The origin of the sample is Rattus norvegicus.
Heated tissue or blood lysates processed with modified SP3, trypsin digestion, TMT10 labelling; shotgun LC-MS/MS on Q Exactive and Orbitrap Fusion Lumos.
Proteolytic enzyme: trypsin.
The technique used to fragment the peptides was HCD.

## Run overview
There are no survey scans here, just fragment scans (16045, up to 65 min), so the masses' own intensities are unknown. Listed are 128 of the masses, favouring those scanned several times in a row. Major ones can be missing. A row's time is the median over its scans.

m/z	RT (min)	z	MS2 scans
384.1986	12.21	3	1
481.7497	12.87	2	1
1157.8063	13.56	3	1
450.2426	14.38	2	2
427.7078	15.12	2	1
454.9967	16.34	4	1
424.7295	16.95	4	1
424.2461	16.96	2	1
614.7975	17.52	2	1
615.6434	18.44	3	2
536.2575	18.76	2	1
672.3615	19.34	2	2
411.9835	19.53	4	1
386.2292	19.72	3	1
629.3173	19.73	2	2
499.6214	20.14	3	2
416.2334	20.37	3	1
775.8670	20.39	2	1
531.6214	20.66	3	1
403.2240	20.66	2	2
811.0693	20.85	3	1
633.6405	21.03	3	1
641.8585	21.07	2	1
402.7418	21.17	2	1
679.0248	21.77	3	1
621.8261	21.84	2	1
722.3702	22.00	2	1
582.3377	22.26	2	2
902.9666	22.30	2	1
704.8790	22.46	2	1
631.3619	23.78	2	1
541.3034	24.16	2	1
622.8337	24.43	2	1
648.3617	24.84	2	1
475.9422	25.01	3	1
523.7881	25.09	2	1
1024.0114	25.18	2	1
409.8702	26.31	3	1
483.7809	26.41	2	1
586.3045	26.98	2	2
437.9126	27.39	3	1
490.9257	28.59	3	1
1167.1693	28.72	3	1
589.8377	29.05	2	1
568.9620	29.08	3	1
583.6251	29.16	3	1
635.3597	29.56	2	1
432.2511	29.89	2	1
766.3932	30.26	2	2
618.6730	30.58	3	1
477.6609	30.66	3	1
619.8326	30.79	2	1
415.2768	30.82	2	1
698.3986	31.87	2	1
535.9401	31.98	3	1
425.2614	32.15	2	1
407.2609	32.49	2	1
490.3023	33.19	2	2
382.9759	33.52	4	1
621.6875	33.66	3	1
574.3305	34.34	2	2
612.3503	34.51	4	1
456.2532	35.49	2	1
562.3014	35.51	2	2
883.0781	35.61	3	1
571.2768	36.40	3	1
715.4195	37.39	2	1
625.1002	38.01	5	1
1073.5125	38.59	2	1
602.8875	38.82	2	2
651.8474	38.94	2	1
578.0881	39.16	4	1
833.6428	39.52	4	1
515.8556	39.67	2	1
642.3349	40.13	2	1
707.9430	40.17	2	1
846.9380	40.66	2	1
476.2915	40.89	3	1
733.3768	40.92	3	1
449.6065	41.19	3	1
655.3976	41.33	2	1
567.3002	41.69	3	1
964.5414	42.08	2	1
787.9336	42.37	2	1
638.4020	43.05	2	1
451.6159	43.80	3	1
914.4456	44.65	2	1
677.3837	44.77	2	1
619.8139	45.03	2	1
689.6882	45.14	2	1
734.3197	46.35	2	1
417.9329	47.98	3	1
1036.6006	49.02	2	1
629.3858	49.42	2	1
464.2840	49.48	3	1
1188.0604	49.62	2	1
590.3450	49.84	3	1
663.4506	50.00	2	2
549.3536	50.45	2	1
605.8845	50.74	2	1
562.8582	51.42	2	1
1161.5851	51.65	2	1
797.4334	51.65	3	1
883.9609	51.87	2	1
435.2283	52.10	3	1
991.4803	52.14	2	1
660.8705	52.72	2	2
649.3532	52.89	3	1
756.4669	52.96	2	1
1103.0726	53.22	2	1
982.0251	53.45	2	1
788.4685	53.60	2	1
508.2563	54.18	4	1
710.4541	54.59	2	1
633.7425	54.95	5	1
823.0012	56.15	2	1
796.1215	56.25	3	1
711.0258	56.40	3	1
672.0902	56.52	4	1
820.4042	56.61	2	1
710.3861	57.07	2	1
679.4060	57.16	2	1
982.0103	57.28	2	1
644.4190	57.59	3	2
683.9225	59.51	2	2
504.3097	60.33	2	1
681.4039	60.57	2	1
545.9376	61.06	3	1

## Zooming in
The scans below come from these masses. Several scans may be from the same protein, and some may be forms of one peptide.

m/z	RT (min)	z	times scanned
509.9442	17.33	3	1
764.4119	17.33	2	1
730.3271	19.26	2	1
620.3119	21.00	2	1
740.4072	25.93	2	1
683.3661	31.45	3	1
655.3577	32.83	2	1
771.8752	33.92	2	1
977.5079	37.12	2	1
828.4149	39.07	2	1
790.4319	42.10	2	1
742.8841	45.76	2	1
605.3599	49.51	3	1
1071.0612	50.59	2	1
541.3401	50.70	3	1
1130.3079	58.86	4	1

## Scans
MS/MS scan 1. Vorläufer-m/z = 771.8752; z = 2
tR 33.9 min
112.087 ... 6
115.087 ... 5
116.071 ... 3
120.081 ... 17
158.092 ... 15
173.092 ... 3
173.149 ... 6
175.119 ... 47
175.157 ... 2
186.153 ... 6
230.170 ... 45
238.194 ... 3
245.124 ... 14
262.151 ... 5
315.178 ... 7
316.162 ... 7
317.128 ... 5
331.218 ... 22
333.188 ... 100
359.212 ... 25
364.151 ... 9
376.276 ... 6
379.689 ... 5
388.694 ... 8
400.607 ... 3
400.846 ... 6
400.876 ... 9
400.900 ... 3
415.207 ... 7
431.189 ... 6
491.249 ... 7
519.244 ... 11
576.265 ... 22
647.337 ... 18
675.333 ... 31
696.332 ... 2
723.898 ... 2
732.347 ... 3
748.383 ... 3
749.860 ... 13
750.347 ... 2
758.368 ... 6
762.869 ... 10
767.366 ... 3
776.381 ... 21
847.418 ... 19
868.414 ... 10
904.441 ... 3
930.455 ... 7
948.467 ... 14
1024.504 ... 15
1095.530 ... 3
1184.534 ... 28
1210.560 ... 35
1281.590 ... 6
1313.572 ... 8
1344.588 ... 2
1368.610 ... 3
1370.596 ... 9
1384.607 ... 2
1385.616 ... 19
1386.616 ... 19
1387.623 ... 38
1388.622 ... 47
Best hit: [TMT6plex]-EC[Carbamidomethyl]GVTATFDASR
How sure: 99%
Alternative assignments: none
Source protein: Protein numb homolog (Numb, Q2LC84)
Fragment matches:
112.087	imm R-NH3
120.081	imm F
158.092	y1-NH3
173.092	int. TA
175.119	y1
230.170	cleaved tag
245.124	y2-NH3
262.151	y2
315.178	y3-H2O
316.162	y3-NH3
317.128	int. C[Carbamidomethyl]GV
331.218	a1
333.188	y3
359.212	b1
364.151	int. TFD
431.189	y4-NH3
491.249	a2
519.244	b2
576.265	b3
647.337	a4
675.333	b4
696.332	y6
748.383	a5
750.347	y7-NH3
758.368	b5-H2O
762.869	precursor-H2O++
767.366	y7
776.381	b5
847.418	b6
868.414	y8
930.455	b7-H2O
948.467	b7
1024.504	y10
1095.530	b8
1184.534	y11
1210.560	b9
1281.590	b10

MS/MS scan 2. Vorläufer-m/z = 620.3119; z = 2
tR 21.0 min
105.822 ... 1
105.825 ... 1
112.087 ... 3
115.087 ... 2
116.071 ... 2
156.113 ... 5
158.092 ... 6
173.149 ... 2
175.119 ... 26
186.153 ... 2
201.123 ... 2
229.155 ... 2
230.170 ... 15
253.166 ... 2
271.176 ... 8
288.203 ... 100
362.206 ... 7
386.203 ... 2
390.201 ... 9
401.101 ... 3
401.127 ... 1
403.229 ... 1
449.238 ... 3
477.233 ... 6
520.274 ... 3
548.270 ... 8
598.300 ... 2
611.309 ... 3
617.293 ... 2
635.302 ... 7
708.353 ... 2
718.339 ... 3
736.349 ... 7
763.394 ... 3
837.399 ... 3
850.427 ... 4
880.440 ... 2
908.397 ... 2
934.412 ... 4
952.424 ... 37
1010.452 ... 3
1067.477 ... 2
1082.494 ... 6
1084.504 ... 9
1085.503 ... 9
Best hit: [TMT6plex]-C[Carbamidomethyl]SASTTDLR
How sure: 99%
Alternative assignments: none
Source protein: F-BAR domain only protein 2 (Fcho2, D3ZYR1)
Fragment matches:
112.087	imm R-NH3
158.092	y1-NH3
175.119	y1
230.170	cleaved tag
271.176	y2-NH3
288.203	y2
362.206	a1
386.203	y3-NH3
390.201	b1
403.229	y3
449.238	a2
477.233	b2
520.274	a3
548.270	b3
611.309	precursor-H2O++
617.293	b4-H2O
635.302	b4
708.353	a5
718.339	b5-H2O
736.349	b5
763.394	y7
837.399	b6
850.427	y8
934.412	b7-H2O
952.424	b7

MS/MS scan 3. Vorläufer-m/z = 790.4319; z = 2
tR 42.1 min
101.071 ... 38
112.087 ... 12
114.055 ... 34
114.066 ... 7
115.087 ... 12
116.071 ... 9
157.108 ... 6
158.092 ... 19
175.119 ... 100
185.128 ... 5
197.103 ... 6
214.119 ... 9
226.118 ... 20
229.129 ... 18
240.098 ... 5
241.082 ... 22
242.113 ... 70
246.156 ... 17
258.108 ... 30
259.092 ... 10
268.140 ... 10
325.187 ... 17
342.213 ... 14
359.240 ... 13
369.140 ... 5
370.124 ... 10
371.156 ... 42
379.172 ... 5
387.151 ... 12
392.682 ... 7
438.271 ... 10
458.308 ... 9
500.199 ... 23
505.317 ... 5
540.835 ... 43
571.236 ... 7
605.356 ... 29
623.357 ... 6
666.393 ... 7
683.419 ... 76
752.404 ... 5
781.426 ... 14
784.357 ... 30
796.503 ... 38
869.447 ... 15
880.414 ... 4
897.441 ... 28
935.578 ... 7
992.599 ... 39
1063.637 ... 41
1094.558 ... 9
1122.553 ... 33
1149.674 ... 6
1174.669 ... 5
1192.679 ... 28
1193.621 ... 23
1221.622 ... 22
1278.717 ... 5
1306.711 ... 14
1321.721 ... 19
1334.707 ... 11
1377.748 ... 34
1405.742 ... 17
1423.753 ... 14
Best hit: [Acetyl]-AQEEAGRLPQVLAR
How sure: 99%
Alternative assignments: none
Source protein: RCG21708, isoform CRA_a (Mettl27, A6J0G7)
Fragment matches:
101.071	imm Q
112.087	imm R-NH3
114.055	b1
157.108	y1-H2O
158.092	y1-NH3
175.119	y1
185.128	int. LA
214.119	a2
226.118	int. PQ
229.129	y2-NH3
240.098	int. QE-H2O
241.082	int. EE-H2O
242.113	b2
246.156	y2
258.108	int. QE
259.092	int. EE
325.187	int. PQV
342.213	y3-NH3
359.240	y3
369.140	int. QEE-H2O
371.156	b3
387.151	int. QEE
392.682	b7++
438.271	int. LPQV
458.308	y4
500.199	b4
505.317	y9++
540.835	y10++
571.236	b5
605.356	y11++
666.393	y6-NH3
683.419	y6
781.426	precursor-H2O++
784.357	b7
796.503	y7
869.447	a8
880.414	b8-NH3
897.441	b8
935.578	y8-NH3
992.599	y9-NH3
1063.637	y10-NH3
1094.558	a10
1122.553	b10
1192.679	y11-NH3
1193.621	a11
1221.622	b11
1306.711	a12
1321.721	y12-NH3
1334.707	b12
1377.748	a13
1405.742	b13

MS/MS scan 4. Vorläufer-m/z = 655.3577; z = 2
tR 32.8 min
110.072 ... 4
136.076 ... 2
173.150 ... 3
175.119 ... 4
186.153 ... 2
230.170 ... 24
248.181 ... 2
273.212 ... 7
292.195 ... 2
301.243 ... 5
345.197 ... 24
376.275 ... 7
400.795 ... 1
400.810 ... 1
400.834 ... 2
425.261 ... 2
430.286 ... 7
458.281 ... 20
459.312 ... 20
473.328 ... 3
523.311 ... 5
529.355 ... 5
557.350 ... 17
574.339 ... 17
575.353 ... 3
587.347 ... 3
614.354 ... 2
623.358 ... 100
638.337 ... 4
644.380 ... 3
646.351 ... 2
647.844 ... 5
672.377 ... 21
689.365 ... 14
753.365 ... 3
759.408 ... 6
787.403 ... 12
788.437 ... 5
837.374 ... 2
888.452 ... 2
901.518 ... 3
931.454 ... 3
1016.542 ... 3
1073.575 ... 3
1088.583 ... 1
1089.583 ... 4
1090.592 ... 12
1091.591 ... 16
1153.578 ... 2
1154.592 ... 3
Best hit: [TMT6plex]-DLVN[Deamidated]DM[Oxidation]K[TMT6plex]
How sure: 99%
Alternative assignments: none
Source protein: Annexin A5 (Anxa5, P14668)
Fragment matches:
230.170	cleaved tag
345.197	b1
376.275	y1
430.286	a2
458.281	b2
459.312	y2-CH4SO
523.311	y2
529.355	a3
557.350	b3
574.339	y3-CH4SO
623.358	precursor-CH4SO++
638.337	y3
644.380	a4
646.351	precursor-H2O++
672.377	b4
689.365	y4-CH4SO
753.365	y4
759.408	a5
787.403	b5
788.437	y5-CH4SO
901.518	y6-CH4SO

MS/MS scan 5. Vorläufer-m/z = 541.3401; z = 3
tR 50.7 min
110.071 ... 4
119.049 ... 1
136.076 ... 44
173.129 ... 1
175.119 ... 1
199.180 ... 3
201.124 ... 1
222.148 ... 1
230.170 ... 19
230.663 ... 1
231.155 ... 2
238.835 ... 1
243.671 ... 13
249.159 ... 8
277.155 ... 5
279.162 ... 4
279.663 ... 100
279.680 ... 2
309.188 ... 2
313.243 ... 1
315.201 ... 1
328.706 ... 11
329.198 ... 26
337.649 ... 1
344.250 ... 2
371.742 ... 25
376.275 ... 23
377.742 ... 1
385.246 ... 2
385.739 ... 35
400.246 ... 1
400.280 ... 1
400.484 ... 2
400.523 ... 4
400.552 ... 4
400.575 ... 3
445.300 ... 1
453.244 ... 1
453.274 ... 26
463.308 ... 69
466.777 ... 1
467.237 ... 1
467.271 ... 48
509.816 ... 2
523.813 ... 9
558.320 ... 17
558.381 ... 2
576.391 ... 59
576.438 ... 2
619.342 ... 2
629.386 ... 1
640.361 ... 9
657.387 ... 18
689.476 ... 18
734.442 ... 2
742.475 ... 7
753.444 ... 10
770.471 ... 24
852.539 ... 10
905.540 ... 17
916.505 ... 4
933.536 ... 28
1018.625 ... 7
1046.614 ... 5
Best hit: [TMT6plex]-RGDVIYILSK[TMT6plex]
How sure: 99%
Alternative assignments: none
Source protein: Src kinase-associated phosphoprotein 2 (Skap2, Q920G0)
Fragment matches:
136.076	imm Y
173.129	int. LS-CO
201.124	int. LS
222.148	b2++
230.170	cleaved tag
249.159	int. IY-CO
277.155	int. IY
279.663	b3++
329.198	b4++
376.275	y1
385.739	b5++
445.300	y2-H2O
463.308	y2
467.271	b6++
523.813	b7++
558.320	b3
558.381	y3-H2O
576.391	y3
640.361	b4-NH3
657.387	b4
689.476	y4
742.475	a5
753.444	b5-NH3
770.471	b5
852.539	y5
905.540	a6
916.505	b6-NH3
933.536	b6
1018.625	a7
1046.614	b7

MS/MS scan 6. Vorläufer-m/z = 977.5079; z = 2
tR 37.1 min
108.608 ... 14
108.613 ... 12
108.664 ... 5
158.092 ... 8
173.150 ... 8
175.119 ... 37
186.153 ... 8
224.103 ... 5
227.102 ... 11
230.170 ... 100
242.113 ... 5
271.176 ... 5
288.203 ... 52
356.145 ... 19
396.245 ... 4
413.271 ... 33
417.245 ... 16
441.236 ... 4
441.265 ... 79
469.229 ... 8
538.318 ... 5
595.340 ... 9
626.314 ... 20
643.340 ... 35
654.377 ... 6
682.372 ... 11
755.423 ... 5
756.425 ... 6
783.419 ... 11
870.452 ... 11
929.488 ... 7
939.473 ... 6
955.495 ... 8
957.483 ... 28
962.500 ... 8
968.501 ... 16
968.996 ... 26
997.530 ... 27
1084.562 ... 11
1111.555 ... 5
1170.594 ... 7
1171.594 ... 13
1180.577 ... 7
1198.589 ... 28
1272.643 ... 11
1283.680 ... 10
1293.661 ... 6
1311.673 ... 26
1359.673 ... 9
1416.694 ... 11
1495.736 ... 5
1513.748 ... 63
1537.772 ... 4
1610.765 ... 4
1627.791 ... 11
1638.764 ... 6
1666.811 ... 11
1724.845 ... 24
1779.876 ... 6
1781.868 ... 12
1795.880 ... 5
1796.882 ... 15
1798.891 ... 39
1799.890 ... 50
Best hit: [TMT6plex]-PNPGSTSSPGSIPEEIR
How sure: 99%
Alternative assignments: none
Source protein: Src kinase-associated phosphoprotein 2 (Skap2, Q920G0)
Fragment matches:
158.092	y1-NH3
175.119	y1
224.103	int. PGS-H2O
227.102	int. PE
230.170	cleaved tag
242.113	int. PGS
271.176	y2-NH3
288.203	y2
356.145	int. PEE
413.271	a2
417.245	y3
441.265	b2
469.229	int. IPEE
538.318	b3
595.340	b4
626.314	y5-NH3
643.340	y5
654.377	a5
682.372	b5
755.423	a6
756.425	y6
783.419	b6
870.452	b7
929.488	a8
939.473	b8-H2O
957.483	b8
968.501	precursor-H2O++
968.996	precursor-NH3++
997.530	y9
1084.562	y10
1111.555	b10
1170.594	a11
1171.594	y11
1180.577	b11-H2O
1198.589	b11
1272.643	y12
1283.680	a12
1293.661	b12-H2O
1311.673	b12
1359.673	y13
1416.694	y14
1495.736	y15-H2O
1513.748	y15
1537.772	b14
1610.765	y16-NH3
1627.791	y16
1666.811	b15

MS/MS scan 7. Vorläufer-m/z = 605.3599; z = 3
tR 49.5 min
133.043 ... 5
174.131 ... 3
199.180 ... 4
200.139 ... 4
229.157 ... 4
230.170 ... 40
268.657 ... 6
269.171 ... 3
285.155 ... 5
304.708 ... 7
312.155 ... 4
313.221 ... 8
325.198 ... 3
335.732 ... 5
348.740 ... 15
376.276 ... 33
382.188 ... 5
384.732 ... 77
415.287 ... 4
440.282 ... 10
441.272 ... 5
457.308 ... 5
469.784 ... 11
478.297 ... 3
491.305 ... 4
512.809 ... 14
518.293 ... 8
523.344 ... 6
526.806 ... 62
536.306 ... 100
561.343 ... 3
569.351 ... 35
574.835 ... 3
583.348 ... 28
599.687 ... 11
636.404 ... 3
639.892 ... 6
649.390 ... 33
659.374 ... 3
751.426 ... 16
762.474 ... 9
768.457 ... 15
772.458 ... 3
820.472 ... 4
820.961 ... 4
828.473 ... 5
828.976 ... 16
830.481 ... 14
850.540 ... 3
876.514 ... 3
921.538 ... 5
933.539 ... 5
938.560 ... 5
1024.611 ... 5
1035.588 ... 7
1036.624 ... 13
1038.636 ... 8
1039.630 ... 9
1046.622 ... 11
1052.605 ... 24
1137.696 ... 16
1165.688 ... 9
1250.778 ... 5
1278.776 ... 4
Best hit: [TMT6plex]-ARPVDLGNLIC[Carbamidomethyl]K[TMT6plex]
How sure: 99%
Alternative assignments: none
Source protein: T-cell surface glycoprotein CD5 (Cd5, P51882)
Fragment matches:
133.043	imm C(cam)
229.157	b2++
230.170	cleaved tag
268.657	y2++
269.171	b3-NH3++
285.155	int. LGN
312.155	int. PVD
325.198	y3++
376.276	y1
384.732	b5++
440.282	b2-NH3
441.272	b6++
457.308	b2
469.784	b7++
518.293	b8-NH3++
526.806	b8++
536.306	y2
574.835	b9-NH3++
583.348	b9++
599.687	precursor-NH3+++
636.404	b4-NH3
639.892	b10++
649.390	y3
751.426	b5-NH3
762.474	y4
768.457	b5
876.514	y5
921.538	b7-NH3
933.539	y6
938.560	b7
1024.611	a8
1046.622	y7
1052.605	b8
1137.696	a9
1165.688	b9
1250.778	a10
1278.776	b10

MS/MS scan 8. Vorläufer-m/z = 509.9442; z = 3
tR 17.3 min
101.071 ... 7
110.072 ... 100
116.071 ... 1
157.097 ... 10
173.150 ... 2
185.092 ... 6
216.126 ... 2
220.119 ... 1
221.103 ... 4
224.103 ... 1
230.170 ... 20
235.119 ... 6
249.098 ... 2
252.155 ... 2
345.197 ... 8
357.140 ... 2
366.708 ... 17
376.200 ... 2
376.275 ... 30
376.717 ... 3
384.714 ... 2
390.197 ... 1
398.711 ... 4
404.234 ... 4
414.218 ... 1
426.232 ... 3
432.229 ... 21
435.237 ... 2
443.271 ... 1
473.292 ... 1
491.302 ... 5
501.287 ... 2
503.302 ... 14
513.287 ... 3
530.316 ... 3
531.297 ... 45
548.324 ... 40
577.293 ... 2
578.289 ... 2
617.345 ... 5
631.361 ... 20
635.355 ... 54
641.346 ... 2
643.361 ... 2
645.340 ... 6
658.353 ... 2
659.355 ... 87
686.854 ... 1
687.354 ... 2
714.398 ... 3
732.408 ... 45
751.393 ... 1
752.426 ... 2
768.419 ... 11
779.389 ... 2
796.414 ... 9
Best hit: [TMT6plex]-DSVQHPSGDK[TMT6plex]
How sure: 99%
Alternative assignments: none
Source protein: Src kinase-associated phosphoprotein 2 (Skap2, Q920G0)
Fragment matches:
101.071	imm Q
110.072	imm H
157.097	int. PS-CO
185.092	int. PS
230.170	cleaved tag
235.119	int. HP
345.197	b1
357.140	int. PSGD
366.708	y5++
376.275	y1
390.197	b5-NH3++
398.711	b5++
404.234	a2
414.218	b2-H2O
426.232	y6-H2O++
432.229	b2
435.237	y6++
473.292	y2-H2O
491.302	y2
503.302	a3
513.287	b3-H2O
530.316	y3-H2O
531.297	b3
548.324	y3
617.345	y4-H2O
631.361	a4
635.355	y4
641.346	b4-H2O
659.355	b4
714.398	y5-H2O
732.408	y5
768.419	a5
779.389	b5-NH3
796.414	b5

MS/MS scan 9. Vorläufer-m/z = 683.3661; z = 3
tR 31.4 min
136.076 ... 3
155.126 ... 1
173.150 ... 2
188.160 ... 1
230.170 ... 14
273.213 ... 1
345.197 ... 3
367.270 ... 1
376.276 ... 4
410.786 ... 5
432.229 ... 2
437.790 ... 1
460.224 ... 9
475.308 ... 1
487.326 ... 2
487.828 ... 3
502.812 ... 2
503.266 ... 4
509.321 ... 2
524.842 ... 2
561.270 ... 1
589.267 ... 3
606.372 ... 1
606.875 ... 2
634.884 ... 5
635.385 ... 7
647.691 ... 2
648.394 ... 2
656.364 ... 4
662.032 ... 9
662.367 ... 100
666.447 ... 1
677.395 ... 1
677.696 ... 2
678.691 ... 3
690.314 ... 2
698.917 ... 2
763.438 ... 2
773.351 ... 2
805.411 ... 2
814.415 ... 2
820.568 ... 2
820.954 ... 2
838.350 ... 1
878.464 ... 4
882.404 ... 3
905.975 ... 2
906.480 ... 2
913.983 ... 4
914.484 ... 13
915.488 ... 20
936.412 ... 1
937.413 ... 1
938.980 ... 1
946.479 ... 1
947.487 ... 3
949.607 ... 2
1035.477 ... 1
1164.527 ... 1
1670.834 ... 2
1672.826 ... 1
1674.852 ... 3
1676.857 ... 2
Best hit: [TMT6plex]-DDETM[Oxidation]YVESK[TMT6plex]K[TMT6plex]
How sure: 99%
Alternative assignments: none
Source protein: Actin-related protein 2/3 complex subunit 2 (Arpc2, P85970)
Fragment matches:
136.076	imm Y
230.170	cleaved tag
345.197	b1
367.270	y2++
376.276	y1
410.786	y3++
432.229	a2
460.224	b2
475.308	y4++
524.842	y5++
561.270	a3
589.267	b3
606.372	y6++
662.032	precursor-CH4SO+++
677.696	precursor-NH3+++
690.314	b4
773.351	b5-CH4SO
820.568	y3
936.412	b6-CH4SO
937.413	b6-CH4SO isotope
949.607	y4
1035.477	b7-CH4SO
1164.527	b8-CH4SO
1672.826	b10

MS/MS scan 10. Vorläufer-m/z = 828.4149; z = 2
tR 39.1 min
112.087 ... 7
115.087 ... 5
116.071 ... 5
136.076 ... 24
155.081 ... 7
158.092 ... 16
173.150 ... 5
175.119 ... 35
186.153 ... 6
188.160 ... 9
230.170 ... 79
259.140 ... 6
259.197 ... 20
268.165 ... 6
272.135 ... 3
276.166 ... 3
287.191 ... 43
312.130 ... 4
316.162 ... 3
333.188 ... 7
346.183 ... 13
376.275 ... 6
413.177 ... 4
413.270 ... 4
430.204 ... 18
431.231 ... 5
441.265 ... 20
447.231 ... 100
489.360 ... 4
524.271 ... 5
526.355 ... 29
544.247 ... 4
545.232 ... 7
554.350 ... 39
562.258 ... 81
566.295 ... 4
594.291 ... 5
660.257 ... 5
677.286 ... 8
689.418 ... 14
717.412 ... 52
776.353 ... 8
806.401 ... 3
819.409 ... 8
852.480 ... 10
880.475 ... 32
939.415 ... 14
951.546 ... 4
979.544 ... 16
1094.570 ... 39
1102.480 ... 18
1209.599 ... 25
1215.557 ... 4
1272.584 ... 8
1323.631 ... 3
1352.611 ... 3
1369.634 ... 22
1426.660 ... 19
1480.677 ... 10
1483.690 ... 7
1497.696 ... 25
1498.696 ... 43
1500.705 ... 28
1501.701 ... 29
Best hit: [TMT6plex]-GPGLYYVDDNGTR
How sure: 99%
Alternative assignments: none
Source protein: Proteasome subunit beta type-8 (Psmb8, P28064)
Fragment matches:
112.087	imm R-NH3
136.076	imm Y
155.081	int. PG
158.092	y1-NH3
175.119	y1
230.170	cleaved tag
259.140	y2-NH3
259.197	a1
268.165	int. PGL
276.166	y2
287.191	b1
316.162	y3-NH3
333.188	y3
413.270	a3
430.204	y4-NH3
431.231	int. PGLY
441.265	b3
447.231	y4
526.355	a4
544.247	y5-H2O
545.232	y5-NH3
554.350	b4
562.258	y5
594.291	int. PGLYY
660.257	y6-NH3
677.286	y6
689.418	a5
717.412	b5
776.353	y7
819.409	precursor-H2O++
852.480	a6
880.475	b6
939.415	y8
951.546	a7
979.544	b7
1094.570	b8
1102.480	y9
1209.599	b9
1215.557	y10
1272.584	y11
1323.631	b10
1352.611	y12-NH3
1369.634	y12

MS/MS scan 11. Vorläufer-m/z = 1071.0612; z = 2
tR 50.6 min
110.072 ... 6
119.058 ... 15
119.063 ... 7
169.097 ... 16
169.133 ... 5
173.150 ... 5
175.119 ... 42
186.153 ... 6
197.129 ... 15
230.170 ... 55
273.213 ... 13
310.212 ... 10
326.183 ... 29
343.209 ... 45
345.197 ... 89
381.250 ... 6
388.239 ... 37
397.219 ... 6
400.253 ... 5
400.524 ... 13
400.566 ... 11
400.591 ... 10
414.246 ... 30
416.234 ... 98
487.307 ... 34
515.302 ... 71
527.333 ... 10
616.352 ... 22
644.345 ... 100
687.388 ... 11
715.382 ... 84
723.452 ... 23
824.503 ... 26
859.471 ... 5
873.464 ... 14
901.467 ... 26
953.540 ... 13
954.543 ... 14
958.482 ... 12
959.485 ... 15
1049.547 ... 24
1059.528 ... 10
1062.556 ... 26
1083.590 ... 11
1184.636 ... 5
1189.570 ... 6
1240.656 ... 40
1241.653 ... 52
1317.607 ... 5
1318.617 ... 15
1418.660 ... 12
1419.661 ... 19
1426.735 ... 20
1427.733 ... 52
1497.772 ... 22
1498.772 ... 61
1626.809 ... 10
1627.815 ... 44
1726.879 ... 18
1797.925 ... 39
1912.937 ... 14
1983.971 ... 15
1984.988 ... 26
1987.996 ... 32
Best hit: [TMT6plex]-DAVEAWGTEETPVLAPAR
How sure: 99%
Alternative assignments: none
Source protein: Biogenesis of lysosome-related organelles complex 1 subunit 3 (Bloc1s3, D4A3V6)
Fragment matches:
169.097	int. AP
169.133	int. PV-CO
175.119	y1
197.129	int. PV
230.170	cleaved tag
310.212	int. PVL
326.183	y3-NH3
343.209	y3
345.197	b1
381.250	int. PVLA
388.239	a2
397.219	y4-NH3
414.246	y4
416.234	b2
487.307	a3
515.302	b3
527.333	y5
616.352	a4
644.345	b4
687.388	a5
715.382	b5
723.452	y7
824.503	y8
873.464	a6
901.467	b6
953.540	y9
954.543	y9 isotope
958.482	b7
959.485	b7 isotope
1059.528	b8
1240.656	y12
1241.653	y12 isotope
1317.607	b10
1418.660	b11
1419.661	b11 isotope
1426.735	y13
1497.772	y14
1626.809	y15

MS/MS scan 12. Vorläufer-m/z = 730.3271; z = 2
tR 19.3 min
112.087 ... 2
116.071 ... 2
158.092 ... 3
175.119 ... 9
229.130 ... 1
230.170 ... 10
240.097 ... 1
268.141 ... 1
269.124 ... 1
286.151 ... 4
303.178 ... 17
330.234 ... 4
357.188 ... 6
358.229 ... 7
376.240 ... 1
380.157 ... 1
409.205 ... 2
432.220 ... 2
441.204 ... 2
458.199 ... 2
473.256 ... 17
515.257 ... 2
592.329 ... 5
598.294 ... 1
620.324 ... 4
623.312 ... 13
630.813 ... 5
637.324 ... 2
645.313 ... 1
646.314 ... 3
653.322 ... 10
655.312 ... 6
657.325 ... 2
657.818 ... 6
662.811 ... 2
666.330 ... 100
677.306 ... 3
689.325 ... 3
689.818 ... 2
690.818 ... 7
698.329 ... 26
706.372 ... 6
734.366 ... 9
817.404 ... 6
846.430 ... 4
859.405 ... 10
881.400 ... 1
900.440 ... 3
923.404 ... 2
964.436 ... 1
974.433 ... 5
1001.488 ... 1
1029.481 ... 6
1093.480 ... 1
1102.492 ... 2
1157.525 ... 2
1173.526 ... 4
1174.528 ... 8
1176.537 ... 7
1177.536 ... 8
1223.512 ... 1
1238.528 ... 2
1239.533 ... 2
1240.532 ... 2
Best hit: [TMT6plex]-QDFNM[Oxidation]M[Oxidation]EQR
How sure: 99%
Alternative assignments: none
Source protein: Gamma-adducin (Add3, Q62847)
Fragment matches:
112.087	imm R-NH3
158.092	y1-NH3
175.119	y1
230.170	cleaved tag
286.151	y2-NH3
303.178	y2
330.234	a1
358.229	b1
432.220	y3
473.256	b2
515.257	y4-CH4SO
592.329	a3
620.324	b3
698.329	precursor-CH4SO++
706.372	a4
734.366	b4
817.404	b5-CH4SO
881.400	b5
923.404	y7-CH4SO
964.436	b6-CH4SO
1093.480	b7-CH4SO

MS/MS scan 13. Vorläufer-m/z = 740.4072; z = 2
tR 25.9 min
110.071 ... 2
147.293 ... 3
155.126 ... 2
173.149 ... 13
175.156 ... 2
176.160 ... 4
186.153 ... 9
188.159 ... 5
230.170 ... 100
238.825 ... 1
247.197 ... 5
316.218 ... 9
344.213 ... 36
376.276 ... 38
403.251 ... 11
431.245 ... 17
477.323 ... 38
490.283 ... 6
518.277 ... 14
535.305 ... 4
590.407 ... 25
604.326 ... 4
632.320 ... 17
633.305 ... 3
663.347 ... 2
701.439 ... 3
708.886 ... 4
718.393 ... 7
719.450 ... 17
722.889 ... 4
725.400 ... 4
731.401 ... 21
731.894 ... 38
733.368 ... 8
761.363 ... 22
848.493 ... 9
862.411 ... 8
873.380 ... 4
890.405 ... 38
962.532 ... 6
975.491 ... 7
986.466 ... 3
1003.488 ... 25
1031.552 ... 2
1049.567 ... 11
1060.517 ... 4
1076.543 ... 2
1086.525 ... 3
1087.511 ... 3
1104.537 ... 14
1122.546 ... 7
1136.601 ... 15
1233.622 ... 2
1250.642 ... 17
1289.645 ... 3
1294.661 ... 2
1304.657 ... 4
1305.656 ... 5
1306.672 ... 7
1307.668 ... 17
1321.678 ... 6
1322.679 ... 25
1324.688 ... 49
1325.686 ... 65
Best hit: [TMT6plex]-NSSNEELTK[TMT6plex]
How sure: 99%
Alternative assignments: none
Source protein: F-BAR domain only protein 2 (Fcho2, D3ZYR1)
Fragment matches:
230.170	cleaved tag
316.218	a1
344.213	b1
376.276	y1
403.251	a2
431.245	b2
477.323	y2
490.283	a3
518.277	b3
590.407	y3
604.326	a4
632.320	b4
701.439	y4-H2O
719.450	y4
731.401	precursor-H2O++
731.894	precursor-NH3++
733.368	a5
761.363	b5
848.493	y5
862.411	a6
873.380	b6-NH3
890.405	b6
962.532	y6
975.491	a7
986.466	b7-NH3
1003.488	b7
1031.552	y7-H2O
1049.567	y7
1076.543	a8
1086.525	b8-H2O
1087.511	b8-NH3
1104.537	b8
1136.601	y8

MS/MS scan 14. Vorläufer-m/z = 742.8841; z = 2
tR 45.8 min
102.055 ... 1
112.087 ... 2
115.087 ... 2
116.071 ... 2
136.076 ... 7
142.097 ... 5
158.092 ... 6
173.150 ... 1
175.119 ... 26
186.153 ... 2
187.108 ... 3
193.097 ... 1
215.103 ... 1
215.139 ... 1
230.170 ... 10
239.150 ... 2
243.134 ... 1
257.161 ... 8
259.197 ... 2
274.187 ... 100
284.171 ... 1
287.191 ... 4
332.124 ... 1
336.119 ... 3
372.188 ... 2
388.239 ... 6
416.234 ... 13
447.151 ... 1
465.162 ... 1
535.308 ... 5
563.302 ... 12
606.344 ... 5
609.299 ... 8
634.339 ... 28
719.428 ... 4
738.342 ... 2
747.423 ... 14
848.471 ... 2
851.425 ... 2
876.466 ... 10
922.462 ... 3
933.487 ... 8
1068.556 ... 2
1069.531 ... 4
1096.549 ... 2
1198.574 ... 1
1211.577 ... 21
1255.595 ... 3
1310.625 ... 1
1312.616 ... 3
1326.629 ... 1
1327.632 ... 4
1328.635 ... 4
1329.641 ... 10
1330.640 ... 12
Best hit: [TMT6plex]-GEFAIEGYDVR
How sure: 99%
Alternative assignments: none
Source protein: Src kinase-associated phosphoprotein 2 (Skap2, Q920G0)
Fragment matches:
102.055	imm E
112.087	imm R-NH3
136.076	imm Y
158.092	y1-NH3
175.119	y1
187.108	int. DV-CO
215.103	int. DV
215.139	int. IE-CO
230.170	cleaved tag
243.134	int. IE
257.161	y2-NH3
259.197	a1
274.187	y2
287.191	b1
336.119	int. GYD
372.188	y3-NH3
388.239	a2
416.234	b2
465.162	int. EGYD
535.308	a3
563.302	b3
606.344	a4
609.299	y5
634.339	b4
719.428	a5
738.342	y6
747.423	b5
848.471	a6
851.425	y7
876.466	b6
922.462	y8
933.487	b7
1068.556	a8
1069.531	y9
1096.549	b8
1198.574	y10
1211.577	b9

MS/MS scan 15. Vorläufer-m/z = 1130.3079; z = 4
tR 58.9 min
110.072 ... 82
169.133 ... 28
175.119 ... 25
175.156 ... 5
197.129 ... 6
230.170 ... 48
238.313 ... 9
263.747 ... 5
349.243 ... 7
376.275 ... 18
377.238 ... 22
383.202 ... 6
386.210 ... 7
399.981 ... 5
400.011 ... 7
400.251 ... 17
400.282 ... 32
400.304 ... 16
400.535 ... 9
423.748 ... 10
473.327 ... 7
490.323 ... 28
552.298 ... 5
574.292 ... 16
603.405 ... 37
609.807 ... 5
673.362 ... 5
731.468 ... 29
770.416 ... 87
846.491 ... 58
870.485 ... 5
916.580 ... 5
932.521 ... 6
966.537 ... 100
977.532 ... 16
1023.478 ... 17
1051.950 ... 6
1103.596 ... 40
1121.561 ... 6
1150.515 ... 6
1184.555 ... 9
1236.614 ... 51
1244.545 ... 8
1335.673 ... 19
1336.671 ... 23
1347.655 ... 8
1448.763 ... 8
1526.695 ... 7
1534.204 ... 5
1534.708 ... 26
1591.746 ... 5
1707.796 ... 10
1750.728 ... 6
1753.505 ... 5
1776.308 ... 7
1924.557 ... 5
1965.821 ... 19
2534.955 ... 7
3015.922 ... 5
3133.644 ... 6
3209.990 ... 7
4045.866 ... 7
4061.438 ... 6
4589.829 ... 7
Best hit: [TMT6plex]-FILQDMGSDVIPEDEDEK[TMT6plex]GDLYDDVDHPVPVSSPQR with an M+3 precursor
How sure: 90%
Alternative assignments: none
Source protein: Src kinase-associated phosphoprotein 2 (Skap2, Q920G0)
Fragment matches:
110.072	imm H
169.133	int. PV-CO
175.119	y1
197.129	int. PV
230.170	cleaved tag
349.243	a1
377.238	b1
383.202	y3-NH3
490.323	b2
552.298	y10++
574.292	y5
603.405	b3
609.807	y11++
673.362	y6
731.468	b4
770.416	y7
846.491	b5
966.537	y9
977.532	b6
1103.596	y10
1236.614	b9
1335.673	b10
1336.671	b10 isotope
1448.763	b11
1534.204	y25++
1534.708	y25++ isotope

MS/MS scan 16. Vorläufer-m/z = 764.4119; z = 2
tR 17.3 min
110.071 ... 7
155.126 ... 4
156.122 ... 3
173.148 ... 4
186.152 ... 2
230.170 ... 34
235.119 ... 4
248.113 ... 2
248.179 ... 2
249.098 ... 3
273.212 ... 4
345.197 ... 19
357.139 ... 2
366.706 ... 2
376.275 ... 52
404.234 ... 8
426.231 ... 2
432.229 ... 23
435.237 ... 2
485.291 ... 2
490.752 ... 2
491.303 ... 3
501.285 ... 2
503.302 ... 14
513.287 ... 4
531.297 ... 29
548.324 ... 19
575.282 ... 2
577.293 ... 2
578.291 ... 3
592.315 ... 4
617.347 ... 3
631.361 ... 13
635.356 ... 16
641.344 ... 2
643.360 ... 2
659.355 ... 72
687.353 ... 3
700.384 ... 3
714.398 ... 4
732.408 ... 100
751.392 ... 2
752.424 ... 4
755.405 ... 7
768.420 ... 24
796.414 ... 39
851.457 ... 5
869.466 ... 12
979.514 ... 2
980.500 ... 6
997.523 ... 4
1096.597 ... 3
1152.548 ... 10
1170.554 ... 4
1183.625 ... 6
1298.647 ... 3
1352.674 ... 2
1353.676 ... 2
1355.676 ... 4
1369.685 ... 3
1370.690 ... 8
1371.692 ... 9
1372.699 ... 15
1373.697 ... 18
Same neutral mass as scan 8, in a different charge state and at about the same time. Shared peaks include scan 8's b5, y1, y2, y3, y4, y5, y5++ and y6++.
Best hit: [TMT6plex]-DSVQHPSGDK[TMT6plex]
How sure: 99%
Alternative assignments: none
Source protein: Src kinase-associated phosphoprotein 2 (Skap2, Q920G0)
Fragment matches:
110.071	imm H
230.170	cleaved tag
235.119	int. HP
345.197	b1
357.139	int. PSGD
366.706	y5++
376.275	y1
404.234	a2
426.231	y6-H2O++
432.229	b2
435.237	y6++
490.752	b7++
491.303	y2
503.302	a3
513.287	b3-H2O
531.297	b3
548.324	y3
592.315	y9++
617.347	y4-H2O
631.361	a4
635.356	y4
641.344	b4-H2O
659.355	b4
714.398	y5-H2O
732.408	y5
755.405	precursor-H2O++
768.420	a5
796.414	b5
851.457	y6-H2O
869.466	y6
979.514	y7-H2O
980.500	b7
997.523	y7
1096.597	y8
1152.548	b9
1183.625	y9

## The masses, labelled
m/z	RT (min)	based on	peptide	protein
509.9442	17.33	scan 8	[TMT6plex]-DSVQHPSGDK[TMT6plex]	Skap2
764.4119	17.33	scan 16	[TMT6plex]-DSVQHPSGDK[TMT6plex]	Skap2
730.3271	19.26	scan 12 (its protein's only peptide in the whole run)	[TMT6plex]-QDFNM[Oxidation]M[Oxidation]EQR	Add3 (rests on one peptide)
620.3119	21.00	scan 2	[TMT6plex]-C[Carbamidomethyl]SASTTDLR	Fcho2
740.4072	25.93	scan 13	[TMT6plex]-NSSNEELTK[TMT6plex]	Fcho2
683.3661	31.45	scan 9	[TMT6plex]-DDETM[Oxidation]YVESK[TMT6plex]K[TMT6plex]	Arpc2
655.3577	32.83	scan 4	[TMT6plex]-DLVN[Deamidated]DM[Oxidation]K[TMT6plex]	Anxa5
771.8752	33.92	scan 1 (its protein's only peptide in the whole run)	[TMT6plex]-EC[Carbamidomethyl]GVTATFDASR	Numb (rests on one peptide)
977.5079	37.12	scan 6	[TMT6plex]-PNPGSTSSPGSIPEEIR	Skap2
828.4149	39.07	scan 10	[TMT6plex]-GPGLYYVDDNGTR	Psmb8
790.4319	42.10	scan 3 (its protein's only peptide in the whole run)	[Acetyl]-AQEEAGRLPQVLAR	Mettl27 (rests on one peptide)
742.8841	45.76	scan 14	[TMT6plex]-GEFAIEGYDVR	Skap2
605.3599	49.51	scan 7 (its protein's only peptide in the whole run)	[TMT6plex]-ARPVDLGNLIC[Carbamidomethyl]K[TMT6plex]	Cd5 (rests on one peptide)
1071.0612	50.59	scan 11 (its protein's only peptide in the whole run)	[TMT6plex]-DAVEAWGTEETPVLAPAR	Bloc1s3 (rests on one peptide)
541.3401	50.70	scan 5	[TMT6plex]-RGDVIYILSK[TMT6plex]	Skap2
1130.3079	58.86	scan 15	[TMT6plex]-FILQDMGSDVIPEDEDEK[TMT6plex]GDLYDDVDHPVPVSSPQR with an M+3 precursor	Skap2

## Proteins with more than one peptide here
- Scans 2 and 13: 2 peptides of F-BAR domain only protein 2 (Fcho2, D3ZYR1). These scans cover residues 401-409 and 678-686 of its 809 residues.
- Scans 5, 6, 8, 14, 15 and 16: 5 peptides of Src kinase-associated phosphoprotein 2 (Skap2, Q920G0). These scans cover residues 2-18, 162-172, 216-251, 284-293 and 319-328 of its 358 residues.